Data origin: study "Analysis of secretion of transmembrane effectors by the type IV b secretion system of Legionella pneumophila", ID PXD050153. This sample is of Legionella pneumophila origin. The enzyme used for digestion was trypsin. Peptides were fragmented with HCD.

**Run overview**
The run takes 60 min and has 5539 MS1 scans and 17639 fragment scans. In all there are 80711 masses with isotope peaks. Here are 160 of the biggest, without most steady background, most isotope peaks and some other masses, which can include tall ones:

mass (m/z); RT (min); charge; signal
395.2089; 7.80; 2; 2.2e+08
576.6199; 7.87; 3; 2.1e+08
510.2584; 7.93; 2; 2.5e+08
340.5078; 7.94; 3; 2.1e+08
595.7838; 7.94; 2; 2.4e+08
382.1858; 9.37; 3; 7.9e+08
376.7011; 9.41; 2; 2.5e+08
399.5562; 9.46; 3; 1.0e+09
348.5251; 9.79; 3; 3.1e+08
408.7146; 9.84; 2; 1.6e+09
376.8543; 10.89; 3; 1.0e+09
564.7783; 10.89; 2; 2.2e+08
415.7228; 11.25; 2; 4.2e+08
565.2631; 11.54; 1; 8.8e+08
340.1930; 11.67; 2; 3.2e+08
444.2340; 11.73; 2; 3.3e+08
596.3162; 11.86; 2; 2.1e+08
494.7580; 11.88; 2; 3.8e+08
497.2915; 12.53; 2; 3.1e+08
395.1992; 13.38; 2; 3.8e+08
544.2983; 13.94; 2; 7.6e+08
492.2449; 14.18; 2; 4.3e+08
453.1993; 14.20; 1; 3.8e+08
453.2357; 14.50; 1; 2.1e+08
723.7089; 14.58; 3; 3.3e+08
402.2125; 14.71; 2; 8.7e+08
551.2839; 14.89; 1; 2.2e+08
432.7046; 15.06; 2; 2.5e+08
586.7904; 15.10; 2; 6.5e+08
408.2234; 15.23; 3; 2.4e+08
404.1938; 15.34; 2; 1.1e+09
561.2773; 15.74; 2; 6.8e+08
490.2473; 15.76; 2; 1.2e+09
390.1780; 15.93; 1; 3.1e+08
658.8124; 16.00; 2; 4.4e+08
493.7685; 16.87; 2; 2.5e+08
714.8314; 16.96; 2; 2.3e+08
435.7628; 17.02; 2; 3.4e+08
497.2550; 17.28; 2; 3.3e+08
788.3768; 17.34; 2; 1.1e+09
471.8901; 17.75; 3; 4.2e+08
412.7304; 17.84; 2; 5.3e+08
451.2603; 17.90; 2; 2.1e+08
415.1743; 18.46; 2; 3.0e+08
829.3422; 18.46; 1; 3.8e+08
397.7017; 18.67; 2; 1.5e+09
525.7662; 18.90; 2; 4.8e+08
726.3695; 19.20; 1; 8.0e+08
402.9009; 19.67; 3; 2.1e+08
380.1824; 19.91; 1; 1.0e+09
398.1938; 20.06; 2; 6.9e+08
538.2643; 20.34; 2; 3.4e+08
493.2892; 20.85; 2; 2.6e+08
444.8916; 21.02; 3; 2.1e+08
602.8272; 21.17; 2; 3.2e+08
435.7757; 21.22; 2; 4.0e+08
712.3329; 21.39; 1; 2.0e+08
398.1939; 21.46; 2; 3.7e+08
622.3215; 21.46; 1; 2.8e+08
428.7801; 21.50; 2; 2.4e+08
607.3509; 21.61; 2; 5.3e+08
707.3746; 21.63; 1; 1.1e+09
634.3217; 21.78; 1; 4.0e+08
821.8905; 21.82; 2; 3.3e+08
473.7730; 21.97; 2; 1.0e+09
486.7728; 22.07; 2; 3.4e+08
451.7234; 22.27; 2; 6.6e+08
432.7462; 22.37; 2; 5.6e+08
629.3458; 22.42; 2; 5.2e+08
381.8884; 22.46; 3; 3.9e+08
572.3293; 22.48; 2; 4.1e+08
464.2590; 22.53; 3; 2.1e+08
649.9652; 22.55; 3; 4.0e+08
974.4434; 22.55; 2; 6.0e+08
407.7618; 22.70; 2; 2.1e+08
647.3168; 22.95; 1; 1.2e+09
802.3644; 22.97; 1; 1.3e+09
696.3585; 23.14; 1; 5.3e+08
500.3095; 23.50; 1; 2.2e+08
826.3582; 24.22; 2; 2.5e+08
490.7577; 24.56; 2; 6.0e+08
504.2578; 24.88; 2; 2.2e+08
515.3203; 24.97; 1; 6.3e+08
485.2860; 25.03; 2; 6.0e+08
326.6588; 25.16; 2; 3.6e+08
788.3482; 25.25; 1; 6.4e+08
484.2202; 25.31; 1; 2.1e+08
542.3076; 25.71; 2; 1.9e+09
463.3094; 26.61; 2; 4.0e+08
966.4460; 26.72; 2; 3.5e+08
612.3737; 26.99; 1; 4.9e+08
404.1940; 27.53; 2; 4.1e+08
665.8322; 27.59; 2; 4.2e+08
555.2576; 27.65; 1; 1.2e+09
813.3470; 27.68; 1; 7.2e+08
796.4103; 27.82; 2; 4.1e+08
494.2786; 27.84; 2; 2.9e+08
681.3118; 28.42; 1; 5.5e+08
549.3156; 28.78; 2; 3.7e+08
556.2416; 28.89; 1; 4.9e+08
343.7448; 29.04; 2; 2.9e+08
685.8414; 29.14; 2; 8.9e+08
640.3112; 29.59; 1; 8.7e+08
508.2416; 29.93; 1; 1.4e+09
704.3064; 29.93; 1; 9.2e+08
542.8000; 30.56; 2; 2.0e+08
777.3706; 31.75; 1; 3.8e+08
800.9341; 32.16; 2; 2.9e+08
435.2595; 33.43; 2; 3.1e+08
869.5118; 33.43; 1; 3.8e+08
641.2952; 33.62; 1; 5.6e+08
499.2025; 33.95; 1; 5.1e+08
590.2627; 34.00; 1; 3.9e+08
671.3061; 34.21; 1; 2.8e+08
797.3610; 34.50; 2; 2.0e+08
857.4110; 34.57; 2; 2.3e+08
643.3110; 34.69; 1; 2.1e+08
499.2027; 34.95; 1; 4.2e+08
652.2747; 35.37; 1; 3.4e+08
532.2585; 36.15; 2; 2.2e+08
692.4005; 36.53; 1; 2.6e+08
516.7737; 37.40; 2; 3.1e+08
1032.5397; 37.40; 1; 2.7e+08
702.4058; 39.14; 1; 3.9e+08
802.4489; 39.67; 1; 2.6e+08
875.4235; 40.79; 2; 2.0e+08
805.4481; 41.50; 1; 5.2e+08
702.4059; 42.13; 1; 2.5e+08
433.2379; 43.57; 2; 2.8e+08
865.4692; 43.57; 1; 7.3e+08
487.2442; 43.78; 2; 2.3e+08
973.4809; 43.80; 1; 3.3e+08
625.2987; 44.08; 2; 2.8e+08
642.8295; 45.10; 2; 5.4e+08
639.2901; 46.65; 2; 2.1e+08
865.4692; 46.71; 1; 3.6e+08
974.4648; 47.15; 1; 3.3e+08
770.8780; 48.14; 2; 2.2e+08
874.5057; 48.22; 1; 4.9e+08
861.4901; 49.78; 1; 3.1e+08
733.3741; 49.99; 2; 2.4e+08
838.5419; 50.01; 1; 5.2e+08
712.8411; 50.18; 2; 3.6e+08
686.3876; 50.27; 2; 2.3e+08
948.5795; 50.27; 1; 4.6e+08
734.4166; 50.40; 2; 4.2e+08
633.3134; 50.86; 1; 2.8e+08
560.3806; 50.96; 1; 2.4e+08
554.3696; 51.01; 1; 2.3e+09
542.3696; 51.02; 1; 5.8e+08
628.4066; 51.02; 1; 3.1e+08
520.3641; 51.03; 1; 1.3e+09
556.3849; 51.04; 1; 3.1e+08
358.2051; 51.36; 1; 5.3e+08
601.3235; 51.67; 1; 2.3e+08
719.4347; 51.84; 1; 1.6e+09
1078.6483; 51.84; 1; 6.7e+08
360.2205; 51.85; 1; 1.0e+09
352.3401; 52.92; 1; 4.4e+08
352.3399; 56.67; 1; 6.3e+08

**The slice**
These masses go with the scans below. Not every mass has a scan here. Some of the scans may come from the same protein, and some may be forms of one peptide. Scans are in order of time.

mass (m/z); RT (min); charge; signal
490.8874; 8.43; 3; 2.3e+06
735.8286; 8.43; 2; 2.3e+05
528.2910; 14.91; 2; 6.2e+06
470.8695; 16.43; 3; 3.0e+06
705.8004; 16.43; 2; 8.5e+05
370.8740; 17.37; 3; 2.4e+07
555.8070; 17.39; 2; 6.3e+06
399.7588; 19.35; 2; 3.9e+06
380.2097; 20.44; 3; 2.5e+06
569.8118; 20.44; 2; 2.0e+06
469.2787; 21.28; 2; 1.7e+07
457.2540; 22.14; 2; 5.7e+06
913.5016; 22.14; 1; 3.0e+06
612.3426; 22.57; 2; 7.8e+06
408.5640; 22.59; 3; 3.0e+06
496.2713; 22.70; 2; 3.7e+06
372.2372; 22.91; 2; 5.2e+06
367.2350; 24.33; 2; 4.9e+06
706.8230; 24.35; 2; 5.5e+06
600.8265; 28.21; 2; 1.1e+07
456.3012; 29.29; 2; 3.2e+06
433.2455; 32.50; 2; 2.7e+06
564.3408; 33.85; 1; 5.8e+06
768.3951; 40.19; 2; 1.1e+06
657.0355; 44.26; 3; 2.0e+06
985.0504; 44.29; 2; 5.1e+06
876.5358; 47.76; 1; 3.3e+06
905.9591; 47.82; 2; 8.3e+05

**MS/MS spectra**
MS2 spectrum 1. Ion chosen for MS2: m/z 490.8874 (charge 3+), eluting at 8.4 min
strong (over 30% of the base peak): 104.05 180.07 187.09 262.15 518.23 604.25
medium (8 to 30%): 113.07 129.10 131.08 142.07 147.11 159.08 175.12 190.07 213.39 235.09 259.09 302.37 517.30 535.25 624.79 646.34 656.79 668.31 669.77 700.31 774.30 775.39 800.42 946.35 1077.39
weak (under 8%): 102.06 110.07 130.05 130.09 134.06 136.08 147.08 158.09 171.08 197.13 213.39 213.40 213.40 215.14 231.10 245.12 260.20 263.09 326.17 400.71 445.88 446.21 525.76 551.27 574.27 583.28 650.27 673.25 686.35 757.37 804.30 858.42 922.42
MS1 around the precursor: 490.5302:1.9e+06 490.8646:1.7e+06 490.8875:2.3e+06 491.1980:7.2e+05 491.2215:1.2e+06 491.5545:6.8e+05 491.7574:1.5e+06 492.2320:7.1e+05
Fragment annotation:
y1 +K 147.11
y2 +L 260.20
y4 +EQ 517.30
y5 +E 646.34
y6 +E 775.39
y7 +M(+15.99) 922.42
y8^2 +K 525.76
y9^2 +D 583.28
y10^2 +M(+15.99) 656.79
y11^2 +S 700.31
b2 +AS 159.08
y1-H2O 129.10
y1-NH3 130.09
y6-H2O 757.37
y7-CH4SO 858.42
y9-CH4SO^2 551.27
y9-H2O^2 574.27
y10-CH4SO^2 624.79
y11-CH4SO^2 668.31
a2 131.08
imm(E) 102.06
imm(M) 104.05
Ranking: {"ASM(+15.99)DKM(+15.99)EEEQLK": "99%"}
Protein: Type IV pilus assembly protein PilQ (pilQ, A0A378K6J3)

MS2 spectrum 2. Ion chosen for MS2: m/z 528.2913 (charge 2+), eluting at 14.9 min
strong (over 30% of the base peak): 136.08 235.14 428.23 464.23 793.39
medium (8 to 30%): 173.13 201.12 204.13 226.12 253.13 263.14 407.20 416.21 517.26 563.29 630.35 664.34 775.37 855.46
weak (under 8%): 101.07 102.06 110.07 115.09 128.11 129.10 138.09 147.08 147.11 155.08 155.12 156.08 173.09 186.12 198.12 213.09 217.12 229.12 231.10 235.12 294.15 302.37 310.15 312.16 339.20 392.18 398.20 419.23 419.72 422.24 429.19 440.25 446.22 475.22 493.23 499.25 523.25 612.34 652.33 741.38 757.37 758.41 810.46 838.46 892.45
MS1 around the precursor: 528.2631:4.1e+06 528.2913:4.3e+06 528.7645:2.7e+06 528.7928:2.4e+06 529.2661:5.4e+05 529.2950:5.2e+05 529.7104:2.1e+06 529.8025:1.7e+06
Fragment annotation:
y1 +K 147.11
y2 +G 204.13
y4 +PD 416.21
y5 +T 517.26
y6 +I 630.35
y7 +Q 758.41
y8 +P 855.46
y8^2 428.23
b2 +VT 201.12
y1-H2O 129.10
y2-H2O 186.12
y4-H2O 398.20
y5-H2O 499.25
y6-H2O 612.34
y7-NH3 741.38
y8-H2O^2 419.23
y8-NH3^2 419.72
a2 173.13
internal PQI 339.20
internal TPQI 440.25
internal PQITPD 652.33
imm(Q) 101.07
Ranking: {"VTPQITPDGK": "99%"}
Protein: Type IV pilus assembly protein PilQ (pilQ, A0A378K6J3)

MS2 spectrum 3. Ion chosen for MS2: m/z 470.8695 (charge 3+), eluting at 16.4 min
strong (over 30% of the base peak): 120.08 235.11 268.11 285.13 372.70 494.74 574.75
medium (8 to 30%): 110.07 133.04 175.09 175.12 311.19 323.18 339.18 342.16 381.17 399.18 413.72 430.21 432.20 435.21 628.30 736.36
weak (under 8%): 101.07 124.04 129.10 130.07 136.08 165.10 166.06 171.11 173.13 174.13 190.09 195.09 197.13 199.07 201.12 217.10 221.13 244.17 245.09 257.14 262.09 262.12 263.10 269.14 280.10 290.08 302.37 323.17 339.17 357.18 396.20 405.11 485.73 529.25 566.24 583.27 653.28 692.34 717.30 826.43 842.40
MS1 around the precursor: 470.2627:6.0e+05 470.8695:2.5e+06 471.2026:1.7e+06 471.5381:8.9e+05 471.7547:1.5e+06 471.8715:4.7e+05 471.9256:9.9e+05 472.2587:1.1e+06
Fragment annotation:
y1 +R 175.12
y3 +PC(+57.02) 432.20
y5^2 +GR 323.17
y6^2 +V 372.70
y7^2 +D 430.21
y8^2 +E 494.74
y9^2 +C(+57.02) 574.75
b2 +DF 263.10
y5-NH3 628.30
y7-NH3 842.40
y8-H2O^2 485.73
y9-NH3^2 566.24
b2-H2O 245.09
a2 235.11
internal C(+57.02)E-CO 262.09
internal C(+57.02)E 290.08
internal C(+57.02)ED 405.11
imm(F) 120.08
imm(C(cam)) 133.04
Ranking: {"DFC(+57.02)EDVGRPC(+57.02)R": "99%"}
Protein: L,D-transpeptidase (C3928_05260, A0A133X7G3)

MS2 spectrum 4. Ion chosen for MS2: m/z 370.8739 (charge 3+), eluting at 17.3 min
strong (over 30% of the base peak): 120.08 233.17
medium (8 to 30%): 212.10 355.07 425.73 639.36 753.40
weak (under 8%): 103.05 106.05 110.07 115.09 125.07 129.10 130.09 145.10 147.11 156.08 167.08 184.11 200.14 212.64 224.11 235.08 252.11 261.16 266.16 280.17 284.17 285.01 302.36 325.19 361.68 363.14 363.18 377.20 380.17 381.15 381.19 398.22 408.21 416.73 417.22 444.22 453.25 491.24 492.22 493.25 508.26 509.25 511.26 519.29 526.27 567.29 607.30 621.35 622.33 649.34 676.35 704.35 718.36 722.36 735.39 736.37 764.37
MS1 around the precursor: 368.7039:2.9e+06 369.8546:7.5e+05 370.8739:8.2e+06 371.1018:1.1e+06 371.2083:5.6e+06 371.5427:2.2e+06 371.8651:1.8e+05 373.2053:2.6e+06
Fragment annotation:
y1 +K 147.11
y2 +H 284.17
y3 +N 398.22
y4 +Q 526.27
y5 +I 639.36
y6 +N 753.40
y6^2 377.20
y7^2 +P 425.73
b2 +FL 261.16
y1-H2O 129.10
y1-NH3 130.09
y2-H2O 266.16
y3-NH3 381.19
y4-H2O 508.26
y4-NH3 509.25
y5-NH3 622.33
y6-NH3 736.37
y7-NH3^2 417.22
a2 233.17
internal PN-CO 184.11
internal PN 212.10
internal NH-CO 224.11
internal NH 252.11
internal LPN 325.19
internal QNH 380.17
internal PNIQ 453.25
internal IQNH 493.25
internal PNIQN 567.29
internal PNIQNH 704.35
imm(H) 110.07
imm(F) 120.08
Ranking: {"FLPNIQNHK": "99%"}
Protein: Large ribosomal subunit protein bL28 (rpmB, Q5ZY93)

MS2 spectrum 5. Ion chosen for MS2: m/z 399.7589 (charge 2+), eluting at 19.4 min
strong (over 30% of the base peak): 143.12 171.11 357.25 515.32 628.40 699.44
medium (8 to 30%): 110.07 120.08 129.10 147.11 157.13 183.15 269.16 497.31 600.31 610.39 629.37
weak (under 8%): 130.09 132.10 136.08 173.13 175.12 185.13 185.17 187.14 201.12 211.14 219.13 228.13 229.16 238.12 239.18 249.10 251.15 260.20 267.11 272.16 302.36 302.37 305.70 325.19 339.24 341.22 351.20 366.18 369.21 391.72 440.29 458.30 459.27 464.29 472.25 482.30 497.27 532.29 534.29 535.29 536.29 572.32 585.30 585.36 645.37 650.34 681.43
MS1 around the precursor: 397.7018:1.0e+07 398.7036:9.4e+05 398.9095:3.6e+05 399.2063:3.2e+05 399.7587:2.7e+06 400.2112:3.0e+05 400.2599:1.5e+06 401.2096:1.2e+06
Fragment annotation:
y1 +K 147.11
y2 +I 260.20
y3 +P 357.25
y4 +T 458.30
y5 +G 515.32
y6 +L 628.40
y7 +A 699.44
b2 +VA 171.11
b4 +LG 341.22
y1-H2O 129.10
y1-NH3 130.09
y3-H2O 339.24
y4-H2O 440.29
y5-H2O 497.31
y6-H2O 610.39
y6-H2O^2 305.70
y7-H2O 681.43
a2 143.12
internal AL-CO 157.13
internal PI-CO 183.15
internal AL 185.13
internal PI 211.14
internal LGT 272.16
internal LGTP 369.21
Ranking: {"VALGTPIK": "99%"}
Protein: HlyD family secretion protein (yibH_2, A0A129DT60)

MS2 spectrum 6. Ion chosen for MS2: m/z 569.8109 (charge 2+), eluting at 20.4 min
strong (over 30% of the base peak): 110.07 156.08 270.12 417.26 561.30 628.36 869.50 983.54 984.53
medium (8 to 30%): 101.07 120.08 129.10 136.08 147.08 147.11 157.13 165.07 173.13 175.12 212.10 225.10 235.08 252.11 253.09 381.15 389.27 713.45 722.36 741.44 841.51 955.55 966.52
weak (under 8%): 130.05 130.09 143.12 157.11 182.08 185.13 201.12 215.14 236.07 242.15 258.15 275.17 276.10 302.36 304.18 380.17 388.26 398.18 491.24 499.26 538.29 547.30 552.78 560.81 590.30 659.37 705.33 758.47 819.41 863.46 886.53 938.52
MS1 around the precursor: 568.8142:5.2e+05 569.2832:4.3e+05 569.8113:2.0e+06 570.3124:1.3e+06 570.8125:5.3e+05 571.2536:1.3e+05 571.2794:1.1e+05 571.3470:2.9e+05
Fragment annotation:
y1 +H 156.08
y2 +N 270.12
y3 +Q 398.18
y6 +PNI 722.36
b2 +RF 304.18
b3 +L 417.26
b5 +PN 628.36
b6 +I 741.44
b7 +Q 869.50
b8 +N 983.54
y2-H2O 252.11
y2-NH3 253.09
y3-H2O 380.17
y3-NH3 381.15
y6-NH3 705.33
b8-NH3 966.52
a3 389.27
a6 713.45
a7 841.51
a8 955.55
precursor-H2O^2 560.81
precursor-NH3^2 561.30
internal PN 212.10
internal IQ 242.15
imm(Q) 101.07
imm(H) 110.07
imm(F) 120.08
Ranking: {"RFLPNIQNH": "99%"}
Protein: Large ribosomal subunit protein bL28 (rpmB, Q5ZY93)

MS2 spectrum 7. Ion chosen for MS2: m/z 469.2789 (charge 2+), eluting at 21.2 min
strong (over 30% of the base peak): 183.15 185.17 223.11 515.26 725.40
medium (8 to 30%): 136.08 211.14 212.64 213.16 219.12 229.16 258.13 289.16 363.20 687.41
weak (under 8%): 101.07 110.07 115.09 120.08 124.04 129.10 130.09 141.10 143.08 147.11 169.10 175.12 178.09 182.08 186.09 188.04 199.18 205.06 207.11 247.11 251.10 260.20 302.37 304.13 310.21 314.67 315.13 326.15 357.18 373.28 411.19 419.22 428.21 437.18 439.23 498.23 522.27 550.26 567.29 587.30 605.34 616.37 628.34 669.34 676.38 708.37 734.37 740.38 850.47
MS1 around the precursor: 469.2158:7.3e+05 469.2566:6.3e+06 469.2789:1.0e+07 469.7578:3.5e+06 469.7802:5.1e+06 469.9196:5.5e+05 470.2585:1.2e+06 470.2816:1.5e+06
Fragment annotation:
y1 +R 175.12
y2 +N 289.16
y4 +PE 515.26
y4^2 258.13
y5 +L 628.34
y5^2 314.67
y6 +P 725.40
y6^2 363.20
b2 +VL 213.16
b3 +P 310.21
y4-NH3 498.23
y6-NH3 708.37
a2 185.17
internal LP-CO 183.15
internal LP 211.14
Ranking: {"VLPLPENR": "95%"}
Protein: Type IV pilus assembly protein PilQ (pilQ, A0A378K6J3)
Probable second peptide in the scan: SYANELIK (2+, m/z 469.25): y1 147.11, b2 251.10, y2 260.20, y3 373.28, y5 616.37, y6 687.41, y7 850.47

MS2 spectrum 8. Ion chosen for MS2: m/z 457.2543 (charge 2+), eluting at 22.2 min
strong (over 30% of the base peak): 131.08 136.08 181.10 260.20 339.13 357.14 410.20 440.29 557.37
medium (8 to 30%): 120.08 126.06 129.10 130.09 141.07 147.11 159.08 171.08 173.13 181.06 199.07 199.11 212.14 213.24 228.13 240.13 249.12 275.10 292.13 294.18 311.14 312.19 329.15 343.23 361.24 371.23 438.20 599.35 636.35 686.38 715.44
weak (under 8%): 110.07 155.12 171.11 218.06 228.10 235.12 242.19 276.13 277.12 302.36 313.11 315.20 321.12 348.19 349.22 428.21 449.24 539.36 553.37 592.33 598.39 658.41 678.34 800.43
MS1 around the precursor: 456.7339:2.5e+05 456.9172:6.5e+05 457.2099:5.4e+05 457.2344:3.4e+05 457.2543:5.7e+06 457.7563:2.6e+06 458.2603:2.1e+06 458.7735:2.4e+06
Fragment annotation:
y1 +K 147.11
y2 +L 260.20
y3 +T 361.24
y5 +VP 557.37
y6 +T 658.41
y7 +G 715.44
b2 +(-17.03)-QS 199.07
b4 +GT 357.14
y1-H2O 129.10
y1-NH3 130.09
y2-H2O 242.19
y3-H2O 343.23
y4-H2O 440.29
y5-H2O 539.36
y7-H2O^2 349.22
b2-H2O 181.06
b4-H2O 339.13
b5-H2O 438.20
a2 171.08
a3 228.10
a4 329.15
internal GT-CO 131.08
internal GT-H2O 141.07
internal GT 159.08
internal PT-CO 171.11
internal PT-H2O 181.10
internal PT 199.11
internal PTL-H2O 294.18
internal PTL 312.19
Ranking: {"(-17.03)-QSGTVPTLK": "99%"}
Protein: Lysosomal dipeptide transporter MFSD1 (C3928_03930, A0A2S6F3D6)

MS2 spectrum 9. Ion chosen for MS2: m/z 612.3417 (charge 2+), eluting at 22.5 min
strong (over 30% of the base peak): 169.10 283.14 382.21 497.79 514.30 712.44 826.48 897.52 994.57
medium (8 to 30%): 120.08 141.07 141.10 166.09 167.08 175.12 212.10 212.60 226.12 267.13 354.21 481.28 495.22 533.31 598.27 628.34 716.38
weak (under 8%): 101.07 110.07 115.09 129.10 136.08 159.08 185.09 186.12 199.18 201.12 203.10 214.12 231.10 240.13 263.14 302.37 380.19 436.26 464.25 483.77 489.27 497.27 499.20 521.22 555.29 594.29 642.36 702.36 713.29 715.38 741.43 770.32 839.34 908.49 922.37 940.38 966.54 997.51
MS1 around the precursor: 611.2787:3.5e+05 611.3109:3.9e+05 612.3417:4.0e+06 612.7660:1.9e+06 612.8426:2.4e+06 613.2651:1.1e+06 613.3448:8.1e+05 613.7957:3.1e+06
Fragment annotation:
y1 +R 175.12
y4 +PLE 514.30
y6 +VV 712.44
y7 +N 826.48
y8 +A 897.52
y9 +P 994.57
y9^2 497.79
y10^2 +A 533.31
b2 +GT 159.08
y4-NH3 497.27
y9-NH3^2 489.27
b2-H2O 141.07
b3-H2O 212.10
b5-H2O 380.19
b6-NH3 495.22
b7-NH3 594.29
internal AP-CO 141.10
internal AP 169.10
internal NV-CO 186.12
internal NV 214.12
internal APA 240.13
internal PAN 283.14
internal PANV 382.21
internal PANVV 481.28
Ranking: {"GTAPANVVPLER": "99%"}
Protein: Type IV pilus assembly protein PilQ (pilQ, A0A378K6J3)

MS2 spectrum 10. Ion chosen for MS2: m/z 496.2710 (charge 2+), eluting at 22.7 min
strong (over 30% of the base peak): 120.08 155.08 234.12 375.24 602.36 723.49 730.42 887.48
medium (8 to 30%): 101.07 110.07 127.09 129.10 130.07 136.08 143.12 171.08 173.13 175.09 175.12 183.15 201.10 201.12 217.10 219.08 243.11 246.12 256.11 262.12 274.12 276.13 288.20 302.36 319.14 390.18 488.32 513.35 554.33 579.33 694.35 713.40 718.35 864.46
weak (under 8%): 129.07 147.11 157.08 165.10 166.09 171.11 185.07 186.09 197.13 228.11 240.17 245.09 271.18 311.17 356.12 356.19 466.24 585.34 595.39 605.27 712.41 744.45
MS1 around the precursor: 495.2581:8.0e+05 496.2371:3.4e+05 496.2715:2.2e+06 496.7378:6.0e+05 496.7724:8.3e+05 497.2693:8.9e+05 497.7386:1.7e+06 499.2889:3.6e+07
Fragment annotation:
y1 +R 175.12
y2 +I 288.20
y3 +S 375.24
y4 +I 488.32
y5 +N 602.36
y6 +Q 730.42
b2 +NF 262.12
b3 +Q 390.18
y2-NH3 271.18
y5-NH3 585.34
y6-H2O 712.41
y6-NH3 713.40
b2-NH3 245.09
a2 234.12
internal IS-CO 173.13
internal IS 201.12
internal QN 243.11
internal FQ 276.13
internal QNI 356.19
imm(Q) 101.07
imm(F) 120.08
Ranking: {"NFQNISIR": "99%"}
Protein: Type IV pilus assembly protein PilQ (pilQ, A0A378K6J3)

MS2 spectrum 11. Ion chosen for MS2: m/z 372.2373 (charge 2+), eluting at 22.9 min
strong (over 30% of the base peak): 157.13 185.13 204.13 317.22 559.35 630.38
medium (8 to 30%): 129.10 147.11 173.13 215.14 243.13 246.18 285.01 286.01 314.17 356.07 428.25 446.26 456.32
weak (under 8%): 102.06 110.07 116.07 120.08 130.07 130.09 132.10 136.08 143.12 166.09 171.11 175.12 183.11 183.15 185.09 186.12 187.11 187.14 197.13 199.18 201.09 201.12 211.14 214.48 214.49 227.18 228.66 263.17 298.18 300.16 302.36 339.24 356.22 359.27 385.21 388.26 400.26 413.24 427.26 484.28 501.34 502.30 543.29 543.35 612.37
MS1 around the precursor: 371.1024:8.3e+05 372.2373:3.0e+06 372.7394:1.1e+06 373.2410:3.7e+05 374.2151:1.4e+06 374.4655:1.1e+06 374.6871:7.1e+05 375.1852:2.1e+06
Fragment annotation:
y1 +K 147.11
y2 +G 204.13
y3 +L 317.22
y4 +E 446.26
y5 +I 559.35
y6 +A 630.38
b2 +IA 185.13
b4 +IE 427.26
y1-H2O 129.10
y1-NH3 130.09
y2-H2O 186.12
y2-NH3 187.11
y4-H2O 428.25
y6-H2O 612.37
a2 157.13
internal LG-CO 143.12
internal LG 171.11
internal IE-CO 215.14
internal IE 243.13
internal ELG 300.16
internal AIE 314.17
internal IEL 356.22
internal IELG 413.24
imm(E) 102.06
Ranking: {"IAIELGK": "90%"}
Protein: histidine kinase (JBJ86_01475, A0AAN5PFK4)

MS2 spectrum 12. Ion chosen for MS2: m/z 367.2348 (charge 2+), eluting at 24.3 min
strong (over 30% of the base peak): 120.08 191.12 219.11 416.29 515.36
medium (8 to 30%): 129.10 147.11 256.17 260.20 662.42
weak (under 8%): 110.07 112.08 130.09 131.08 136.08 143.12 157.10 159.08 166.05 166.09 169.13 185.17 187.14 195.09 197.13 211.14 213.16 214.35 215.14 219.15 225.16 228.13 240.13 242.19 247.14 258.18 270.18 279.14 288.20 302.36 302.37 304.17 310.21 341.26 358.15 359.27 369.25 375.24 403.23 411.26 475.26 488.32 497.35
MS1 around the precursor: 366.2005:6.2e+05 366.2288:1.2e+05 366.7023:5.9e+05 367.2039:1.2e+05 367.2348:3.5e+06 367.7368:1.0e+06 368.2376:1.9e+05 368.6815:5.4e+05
Fragment annotation:
y1 +K 147.11
y2 +L 260.20
y3 +V 359.27
y4 +G 416.29
y5 +V 515.36
y5^2 258.18
y6 +F 662.42
b2 +AF 219.11
y1-H2O 129.10
y1-NH3 130.09
y2-H2O 242.19
y3-H2O 341.26
a2 191.12
internal VG 157.10
internal VL-CO 185.17
internal VL 213.16
internal FV-CO 219.15
internal FV 247.14
internal VGV 256.17
internal GVL 270.18
internal FVG 304.17
internal VGVL 369.25
internal FVGV 403.23
imm(F) 120.08
Ranking: {"AFVGVLK": "99%"}
Protein: Lysosomal dipeptide transporter MFSD1 (C3928_03930, A0A2S6F3D6)

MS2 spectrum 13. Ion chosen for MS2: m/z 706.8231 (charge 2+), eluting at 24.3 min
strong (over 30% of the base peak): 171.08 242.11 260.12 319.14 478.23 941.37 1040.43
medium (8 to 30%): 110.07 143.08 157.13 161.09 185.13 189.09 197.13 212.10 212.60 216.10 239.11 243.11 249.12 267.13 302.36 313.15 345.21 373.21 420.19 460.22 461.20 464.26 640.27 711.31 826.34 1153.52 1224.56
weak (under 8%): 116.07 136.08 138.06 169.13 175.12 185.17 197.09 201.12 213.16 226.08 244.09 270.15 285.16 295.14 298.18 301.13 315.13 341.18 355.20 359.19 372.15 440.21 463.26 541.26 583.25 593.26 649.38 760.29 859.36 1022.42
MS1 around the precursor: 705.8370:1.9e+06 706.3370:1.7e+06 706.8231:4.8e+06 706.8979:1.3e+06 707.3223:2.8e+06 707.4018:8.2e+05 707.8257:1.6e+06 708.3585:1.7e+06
Fragment annotation:
y2 +HY 319.14
y3 +T 420.19
y4 +Y 583.25
y5 +G 640.27
y6 +A 711.31
y7 +D 826.34
y8 +D 941.37
y9 +V 1040.43
y10 +I 1153.52
y11 +A 1224.56
b2 +ST 189.09
b3 +A 260.12
b4 +I 373.21
y2-H2O 301.13
y9-H2O 1022.42
b2-H2O 171.08
b3-H2O 242.11
b4-H2O 355.20
a2 161.09
a4 345.21
internal AI-CO 157.13
internal AI 185.13
internal IV-CO 185.17
internal IV 213.16
internal TH 239.11
internal DAG 244.09
imm(H) 110.07
imm(Y) 136.08
Ranking: {"STAIVDDAGYTHY": "99%"}
Protein: L,D-transpeptidase (C3928_05260, A0A133X7G3)

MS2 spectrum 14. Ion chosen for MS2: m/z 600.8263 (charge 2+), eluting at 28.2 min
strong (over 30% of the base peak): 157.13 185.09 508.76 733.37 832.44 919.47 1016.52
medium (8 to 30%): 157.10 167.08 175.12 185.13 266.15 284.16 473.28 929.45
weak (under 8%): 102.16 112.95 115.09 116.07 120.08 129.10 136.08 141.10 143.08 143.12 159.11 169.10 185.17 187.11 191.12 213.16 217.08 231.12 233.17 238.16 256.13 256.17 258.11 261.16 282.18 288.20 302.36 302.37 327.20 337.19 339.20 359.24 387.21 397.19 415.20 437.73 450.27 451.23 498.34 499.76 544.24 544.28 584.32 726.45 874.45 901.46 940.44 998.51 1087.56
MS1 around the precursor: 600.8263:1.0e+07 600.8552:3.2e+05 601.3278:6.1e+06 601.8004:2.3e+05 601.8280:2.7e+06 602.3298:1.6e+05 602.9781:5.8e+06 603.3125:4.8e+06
Fragment annotation:
y1 +R 175.12
y2 +L 288.20
y3 +A 359.24
y4 +N 473.28
y6 +ME 733.37
y7 +V 832.44
y8 +S 919.47
y9 +P 1016.52
y9^2 508.76
y10 +A 1087.56
y10^2 544.28
b2 +IA 185.13
b3 +P 282.18
y5-H2O 584.32
y8-H2O 901.46
y8-H2O^2 451.23
y9-H2O 998.51
y9-H2O^2 499.76
b5-H2O 450.27
a2 157.13
internal AP-CO 141.10
internal PS-CO 157.10
internal SV-CO 159.11
internal PS-H2O 167.08
internal AP 169.10
internal PS 185.09
internal SV 187.11
internal VM 231.12
internal APS 256.13
internal PSV-H2O 266.15
internal PSV 284.16
internal PSVM 415.20
internal PSVME 544.24
Ranking: {"IAPSVMENALR": "99%"}
Protein: Lysosomal dipeptide transporter MFSD1 (C3928_03930, A0A2S6F3D6)

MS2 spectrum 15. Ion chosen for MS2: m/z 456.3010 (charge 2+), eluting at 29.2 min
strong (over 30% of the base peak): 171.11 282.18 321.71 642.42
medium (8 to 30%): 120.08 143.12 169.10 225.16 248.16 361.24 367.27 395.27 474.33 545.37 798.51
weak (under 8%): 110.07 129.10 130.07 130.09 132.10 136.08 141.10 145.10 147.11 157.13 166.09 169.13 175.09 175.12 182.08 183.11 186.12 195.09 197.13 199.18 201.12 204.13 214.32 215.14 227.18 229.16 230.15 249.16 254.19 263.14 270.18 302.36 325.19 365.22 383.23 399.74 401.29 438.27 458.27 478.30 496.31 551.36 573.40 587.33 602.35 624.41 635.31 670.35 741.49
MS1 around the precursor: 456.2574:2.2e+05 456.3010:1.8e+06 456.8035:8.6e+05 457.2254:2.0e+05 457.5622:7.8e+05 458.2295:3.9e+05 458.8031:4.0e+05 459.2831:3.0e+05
Fragment annotation:
y1 +K 147.11
y2 +T 248.16
y3 +I 361.24
y4 +I 474.33
y5 +A 545.37
y6 +P 642.42
y6^2 321.71
y7 +V 741.49
y8 +G 798.51
b2 +LG 171.11
b3 +V 270.18
b5 +PA 438.27
b6 +I 551.36
y1-H2O 129.10
y1-NH3 130.09
y2-H2O 230.15
y4-NH3^2 229.16
y6-H2O 624.41
a2 143.12
internal PA-CO 141.10
internal PA 169.10
internal VP-CO 169.13
internal VP 197.13
internal II-CO 199.18
internal IT 215.14
internal II 227.18
internal PAI 282.18
internal GVPA 325.19
internal PAII 395.27
internal PAIIT 496.31
Ranking: {"LGVPAIITK": "99%"}
Protein: Type IV pilus assembly protein PilQ (pilQ, A0A378K6J3)

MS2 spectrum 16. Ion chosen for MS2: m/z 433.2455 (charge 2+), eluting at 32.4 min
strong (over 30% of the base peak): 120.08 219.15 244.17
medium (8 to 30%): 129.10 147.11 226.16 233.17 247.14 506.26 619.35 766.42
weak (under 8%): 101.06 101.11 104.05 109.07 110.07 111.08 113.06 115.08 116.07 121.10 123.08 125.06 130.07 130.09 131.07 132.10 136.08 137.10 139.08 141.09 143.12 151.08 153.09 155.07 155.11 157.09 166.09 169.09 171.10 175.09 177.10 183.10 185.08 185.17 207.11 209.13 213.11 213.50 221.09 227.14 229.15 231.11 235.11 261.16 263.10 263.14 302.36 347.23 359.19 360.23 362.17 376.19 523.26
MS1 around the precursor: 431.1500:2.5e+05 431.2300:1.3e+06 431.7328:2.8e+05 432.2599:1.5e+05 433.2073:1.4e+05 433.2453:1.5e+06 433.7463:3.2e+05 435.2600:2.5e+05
Fragment annotation:
y1 +K 147.11
y2 +P 244.17
y3 +D 359.19
y4 +F 506.26
y5 +I 619.35
y6 +F 766.42
b2 +VF 247.14
b3 +I 360.23
y1-H2O 129.10
y1-NH3 130.09
y2-H2O 226.16
y2-NH3 227.14
a2 219.15
internal FI-CO 233.17
internal FD-CO 235.11
internal FI 261.16
internal FD 263.10
internal IFD 376.19
internal FIFD 523.26
imm(K) 101.11
imm(F) 120.08
Ranking: {"VFIFDPK": "99%"}
Protein: L,D-transpeptidase (C3928_05260, A0A133X7G3)

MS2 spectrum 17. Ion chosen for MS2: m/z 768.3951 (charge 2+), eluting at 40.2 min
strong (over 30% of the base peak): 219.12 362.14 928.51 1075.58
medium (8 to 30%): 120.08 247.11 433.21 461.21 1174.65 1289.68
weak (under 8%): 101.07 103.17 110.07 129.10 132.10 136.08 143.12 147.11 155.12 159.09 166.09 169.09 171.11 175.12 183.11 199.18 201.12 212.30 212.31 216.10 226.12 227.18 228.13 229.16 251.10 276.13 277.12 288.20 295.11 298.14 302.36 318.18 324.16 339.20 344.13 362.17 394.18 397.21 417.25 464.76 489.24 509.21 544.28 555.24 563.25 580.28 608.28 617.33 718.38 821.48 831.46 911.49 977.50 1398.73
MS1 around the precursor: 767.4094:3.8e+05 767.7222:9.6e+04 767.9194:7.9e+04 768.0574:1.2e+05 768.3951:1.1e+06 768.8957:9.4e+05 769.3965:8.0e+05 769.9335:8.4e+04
Fragment annotation:
y1 +R 175.12
y2 +I 288.20
y3 +E 417.25
y5 +AE 617.33
y6 +T 718.38
y7 +L 831.46
y8 +P 928.51
y8^2 464.76
y9 +F 1075.58
y10 +V 1174.65
y11 +D 1289.68
b2 +M(+15.99)V 247.11
b3 +D 362.14
b4 +V 461.21
b5 +F 608.28
y8-NH3 911.49
b2-CH4SO 183.11
b3-CH4SO 298.14
b3-H2O 344.13
b4-CH4SO 397.21
b5-CH4SO 544.28
a2 219.12
a4 433.21
a5 580.28
internal DVF 362.17
imm(F) 120.08
Ranking: {"M(+15.99)VDVFPLTAEEIR": "99%"}
Protein: Type IV pilus assembly protein PilQ (pilQ, A0A378K6J3)

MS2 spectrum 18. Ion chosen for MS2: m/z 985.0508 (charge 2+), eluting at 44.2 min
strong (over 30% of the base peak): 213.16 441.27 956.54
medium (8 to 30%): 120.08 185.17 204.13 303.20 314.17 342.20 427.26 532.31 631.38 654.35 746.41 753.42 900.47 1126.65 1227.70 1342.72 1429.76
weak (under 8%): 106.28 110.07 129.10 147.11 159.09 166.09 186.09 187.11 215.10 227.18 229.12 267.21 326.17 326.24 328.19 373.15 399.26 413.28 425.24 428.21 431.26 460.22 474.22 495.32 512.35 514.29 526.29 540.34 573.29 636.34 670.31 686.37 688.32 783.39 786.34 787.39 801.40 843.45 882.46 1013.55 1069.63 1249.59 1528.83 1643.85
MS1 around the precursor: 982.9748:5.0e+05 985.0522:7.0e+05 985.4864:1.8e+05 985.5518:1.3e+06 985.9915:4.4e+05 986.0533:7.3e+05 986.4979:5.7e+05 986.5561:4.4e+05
Fragment annotation:
y1 +K 147.11
y2 +G 204.13
y3 +V 303.20
y4 +Q 431.26
y5 +T 532.31
y6 +V 631.38
y7 +D 746.41
y9 +PI 956.54
y10 +I 1069.63
y11 +G 1126.65
y12 +T 1227.70
y13 +D 1342.72
y14 +S 1429.76
y15 +V 1528.83
y16 +D 1643.85
b2 +VL 213.16
b3 +I 326.24
b4 +D 441.27
b5 +V 540.34
b8 +SDT 843.45
b9 +G 900.47
b10 +I 1013.55
y1-H2O 129.10
y2-NH3 187.11
b9-H2O 882.46
a2 185.17
a4 413.28
a5 512.35
internal DV 215.10
internal LI 227.18
internal ID 229.12
internal PID 326.17
internal IDV 328.19
internal LID 342.20
internal PIDV 425.24
internal PIDVT 526.29
internal PIDVTQ 654.35
Ranking: {"VLIDVSDTGIPIDVTQVGK": "99%"}
Protein: Type IV pilus assembly protein PilQ (pilQ, A0A378K6J3)

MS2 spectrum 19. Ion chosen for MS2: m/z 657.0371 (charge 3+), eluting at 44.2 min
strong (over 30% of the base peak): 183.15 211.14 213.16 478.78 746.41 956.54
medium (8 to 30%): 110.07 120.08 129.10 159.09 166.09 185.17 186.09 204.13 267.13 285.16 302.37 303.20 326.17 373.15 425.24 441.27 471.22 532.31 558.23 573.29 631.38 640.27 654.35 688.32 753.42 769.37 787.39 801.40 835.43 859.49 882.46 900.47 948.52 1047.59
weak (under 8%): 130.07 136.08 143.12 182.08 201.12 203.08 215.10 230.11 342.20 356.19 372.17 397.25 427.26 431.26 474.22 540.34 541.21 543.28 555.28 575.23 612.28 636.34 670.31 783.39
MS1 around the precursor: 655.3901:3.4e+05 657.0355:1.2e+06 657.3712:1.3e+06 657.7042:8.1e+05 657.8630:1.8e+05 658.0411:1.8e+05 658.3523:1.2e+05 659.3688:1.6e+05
The same neutral mass as scan 18, at another charge and at about the same time. Shared peaks include that scan's b9, y2, y3, y4, y5, y6, y7 and y9.
Fragment annotation:
y2 +GK 204.13
y3 +V 303.20
y4 +Q 431.26
y5 +T 532.31
y6 +V 631.38
y7 +D 746.41
y8 +I 859.49
y9 +P 956.54
y9^2 478.78
b2 +VL 213.16
b4 +ID 441.27
b5 +V 540.34
b9 900.47
y1-H2O 129.10
b9-H2O 882.46
a2 185.17
internal IP-CO 183.15
internal VT 201.12
internal IP 211.14
internal DV 215.10
internal TQ 230.11
internal QVG 285.16
internal PID 326.17
internal LID 342.20
internal PIDV 425.24
internal PIDVTQ 654.35
Ranking: {"VLIDVSDTGIPIDVTQVGK": "99%"}
Protein: Type IV pilus assembly protein PilQ (pilQ, A0A378K6J3)

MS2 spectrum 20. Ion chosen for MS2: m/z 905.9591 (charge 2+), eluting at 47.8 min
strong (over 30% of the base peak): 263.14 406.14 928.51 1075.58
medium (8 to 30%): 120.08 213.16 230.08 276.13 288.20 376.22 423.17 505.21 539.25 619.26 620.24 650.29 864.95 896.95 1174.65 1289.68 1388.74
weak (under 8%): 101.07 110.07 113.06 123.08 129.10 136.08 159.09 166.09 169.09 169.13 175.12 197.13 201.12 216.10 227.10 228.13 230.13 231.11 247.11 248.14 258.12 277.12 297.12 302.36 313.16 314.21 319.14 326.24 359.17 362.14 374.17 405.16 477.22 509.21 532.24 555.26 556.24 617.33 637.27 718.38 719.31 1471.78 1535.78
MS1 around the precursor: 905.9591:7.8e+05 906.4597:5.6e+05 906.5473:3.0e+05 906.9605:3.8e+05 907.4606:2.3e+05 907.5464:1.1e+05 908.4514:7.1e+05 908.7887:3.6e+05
Against scan 17, the neutral mass is about 275.13 Da heavier. The peaks in common include scan 17's y1, y2, y5, y6, y8, y9, y10 and y11. Moved by the same mass: scan 17's b3 to 637.27 (b5 here).
Fragment annotation:
y1 +R 175.12
y2 +I 288.20
y5 +AEE 617.33
y6 +T 718.38
y8 +PL 928.51
y9 +F 1075.58
y10 +V 1174.65
y11 +D 1289.68
y12 +V 1388.74
y13 +M(+15.99) 1535.78
b2 +QF 276.13
b3 +M(+15.99) 423.17
b5 +VD 637.27
y13-CH4SO 1471.78
b2-H2O 258.12
b3-CH4SO 359.17
b3-H2O 405.16
b3-NH3 406.14
b4-NH3 505.21
b5-H2O 619.26
b5-NH3 620.24
b6-NH3 719.31
a1 101.07
a2 248.14
precursor-H2O^2 896.95
internal M(+15.99)V 247.11
internal M(+15.99)VD 362.14
internal FM(+15.99)VD 509.21
imm(F) 120.08
Ranking: {"QFM(+15.99)VDVFPLTAEEIR": "99%"}
Protein: Type IV pilus assembly protein PilQ (pilQ, A0A378K6J3)

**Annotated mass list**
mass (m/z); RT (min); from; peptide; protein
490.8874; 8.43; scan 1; ASM(+15.99)DKM(+15.99)EEEQLK; pilQ
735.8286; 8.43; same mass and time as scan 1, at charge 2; ASM(+15.99)DKM(+15.99)EEEQLK; pilQ
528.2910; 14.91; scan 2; VTPQITPDGK; pilQ
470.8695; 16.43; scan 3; DFC(+57.02)EDVGRPC(+57.02)R; L,D-transpeptidase (A0A133X7G3)
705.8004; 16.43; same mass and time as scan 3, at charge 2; DFC(+57.02)EDVGRPC(+57.02)R; L,D-transpeptidase (A0A133X7G3)
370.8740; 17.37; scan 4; FLPNIQNHK; rpmB
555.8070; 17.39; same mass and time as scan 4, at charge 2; FLPNIQNHK; rpmB
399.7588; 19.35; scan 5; VALGTPIK; HlyD family secretion protein (A0A129DT60)
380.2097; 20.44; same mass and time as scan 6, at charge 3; RFLPNIQNH; rpmB
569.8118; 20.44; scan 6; RFLPNIQNH; rpmB
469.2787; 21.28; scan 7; VLPLPENR; pilQ
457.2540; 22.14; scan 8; (-17.03)-QSGTVPTLK; Lysosomal dipeptide transporter MFSD1 (A0A2S6F3D6)
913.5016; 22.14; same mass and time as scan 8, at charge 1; (-17.03)-QSGTVPTLK; Lysosomal dipeptide transporter MFSD1 (A0A2S6F3D6)
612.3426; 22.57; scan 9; GTAPANVVPLER; pilQ
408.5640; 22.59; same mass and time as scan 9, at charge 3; GTAPANVVPLER; pilQ
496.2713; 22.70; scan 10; NFQNISIR; pilQ
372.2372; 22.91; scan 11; IAIELGK; histidine kinase (A0AAN5PFK4)
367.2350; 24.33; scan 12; AFVGVLK; Lysosomal dipeptide transporter MFSD1 (A0A2S6F3D6)
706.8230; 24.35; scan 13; STAIVDDAGYTHY; L,D-transpeptidase (A0A133X7G3)
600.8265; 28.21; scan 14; IAPSVMENALR; Lysosomal dipeptide transporter MFSD1 (A0A2S6F3D6)
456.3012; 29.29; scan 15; LGVPAIITK; pilQ
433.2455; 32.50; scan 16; VFIFDPK; L,D-transpeptidase (A0A133X7G3)
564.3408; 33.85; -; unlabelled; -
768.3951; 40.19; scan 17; M(+15.99)VDVFPLTAEEIR; pilQ
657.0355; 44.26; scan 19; VLIDVSDTGIPIDVTQVGK; pilQ
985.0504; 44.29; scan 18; VLIDVSDTGIPIDVTQVGK; pilQ
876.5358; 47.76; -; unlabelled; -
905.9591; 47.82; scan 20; QFM(+15.99)VDVFPLTAEEIR; pilQ

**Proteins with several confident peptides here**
- Scans 1, 2, 7, 9, 10, 15, 17, 18, 19 and 20: 9 peptides of Type IV pilus assembly protein PilQ (pilQ, A0A378K6J3). These scans cover residues 30-37, 167-185, 245-259, 276-283, 344-355, 476-487, 580-589 and 607-615 of its 698 residues.
- Scans 3, 13 and 16: 3 peptides of L,D-transpeptidase (C3928_05260, A0A133X7G3). These scans cover residues 23-35, 60-66 and 90-100 of its 185 residues.
- Scans 4 and 6: 2 peptides of Large ribosomal subunit protein bL28 (rpmB, Q5ZY93). These scans cover residues 28-37 of its 78 residues.
- Scans 8, 12 and 14: 3 peptides of Lysosomal dipeptide transporter MFSD1 (C3928_03930, A0A2S6F3D6). These scans cover residues 32-42, 120-126 and 199-207 of its 430 residues.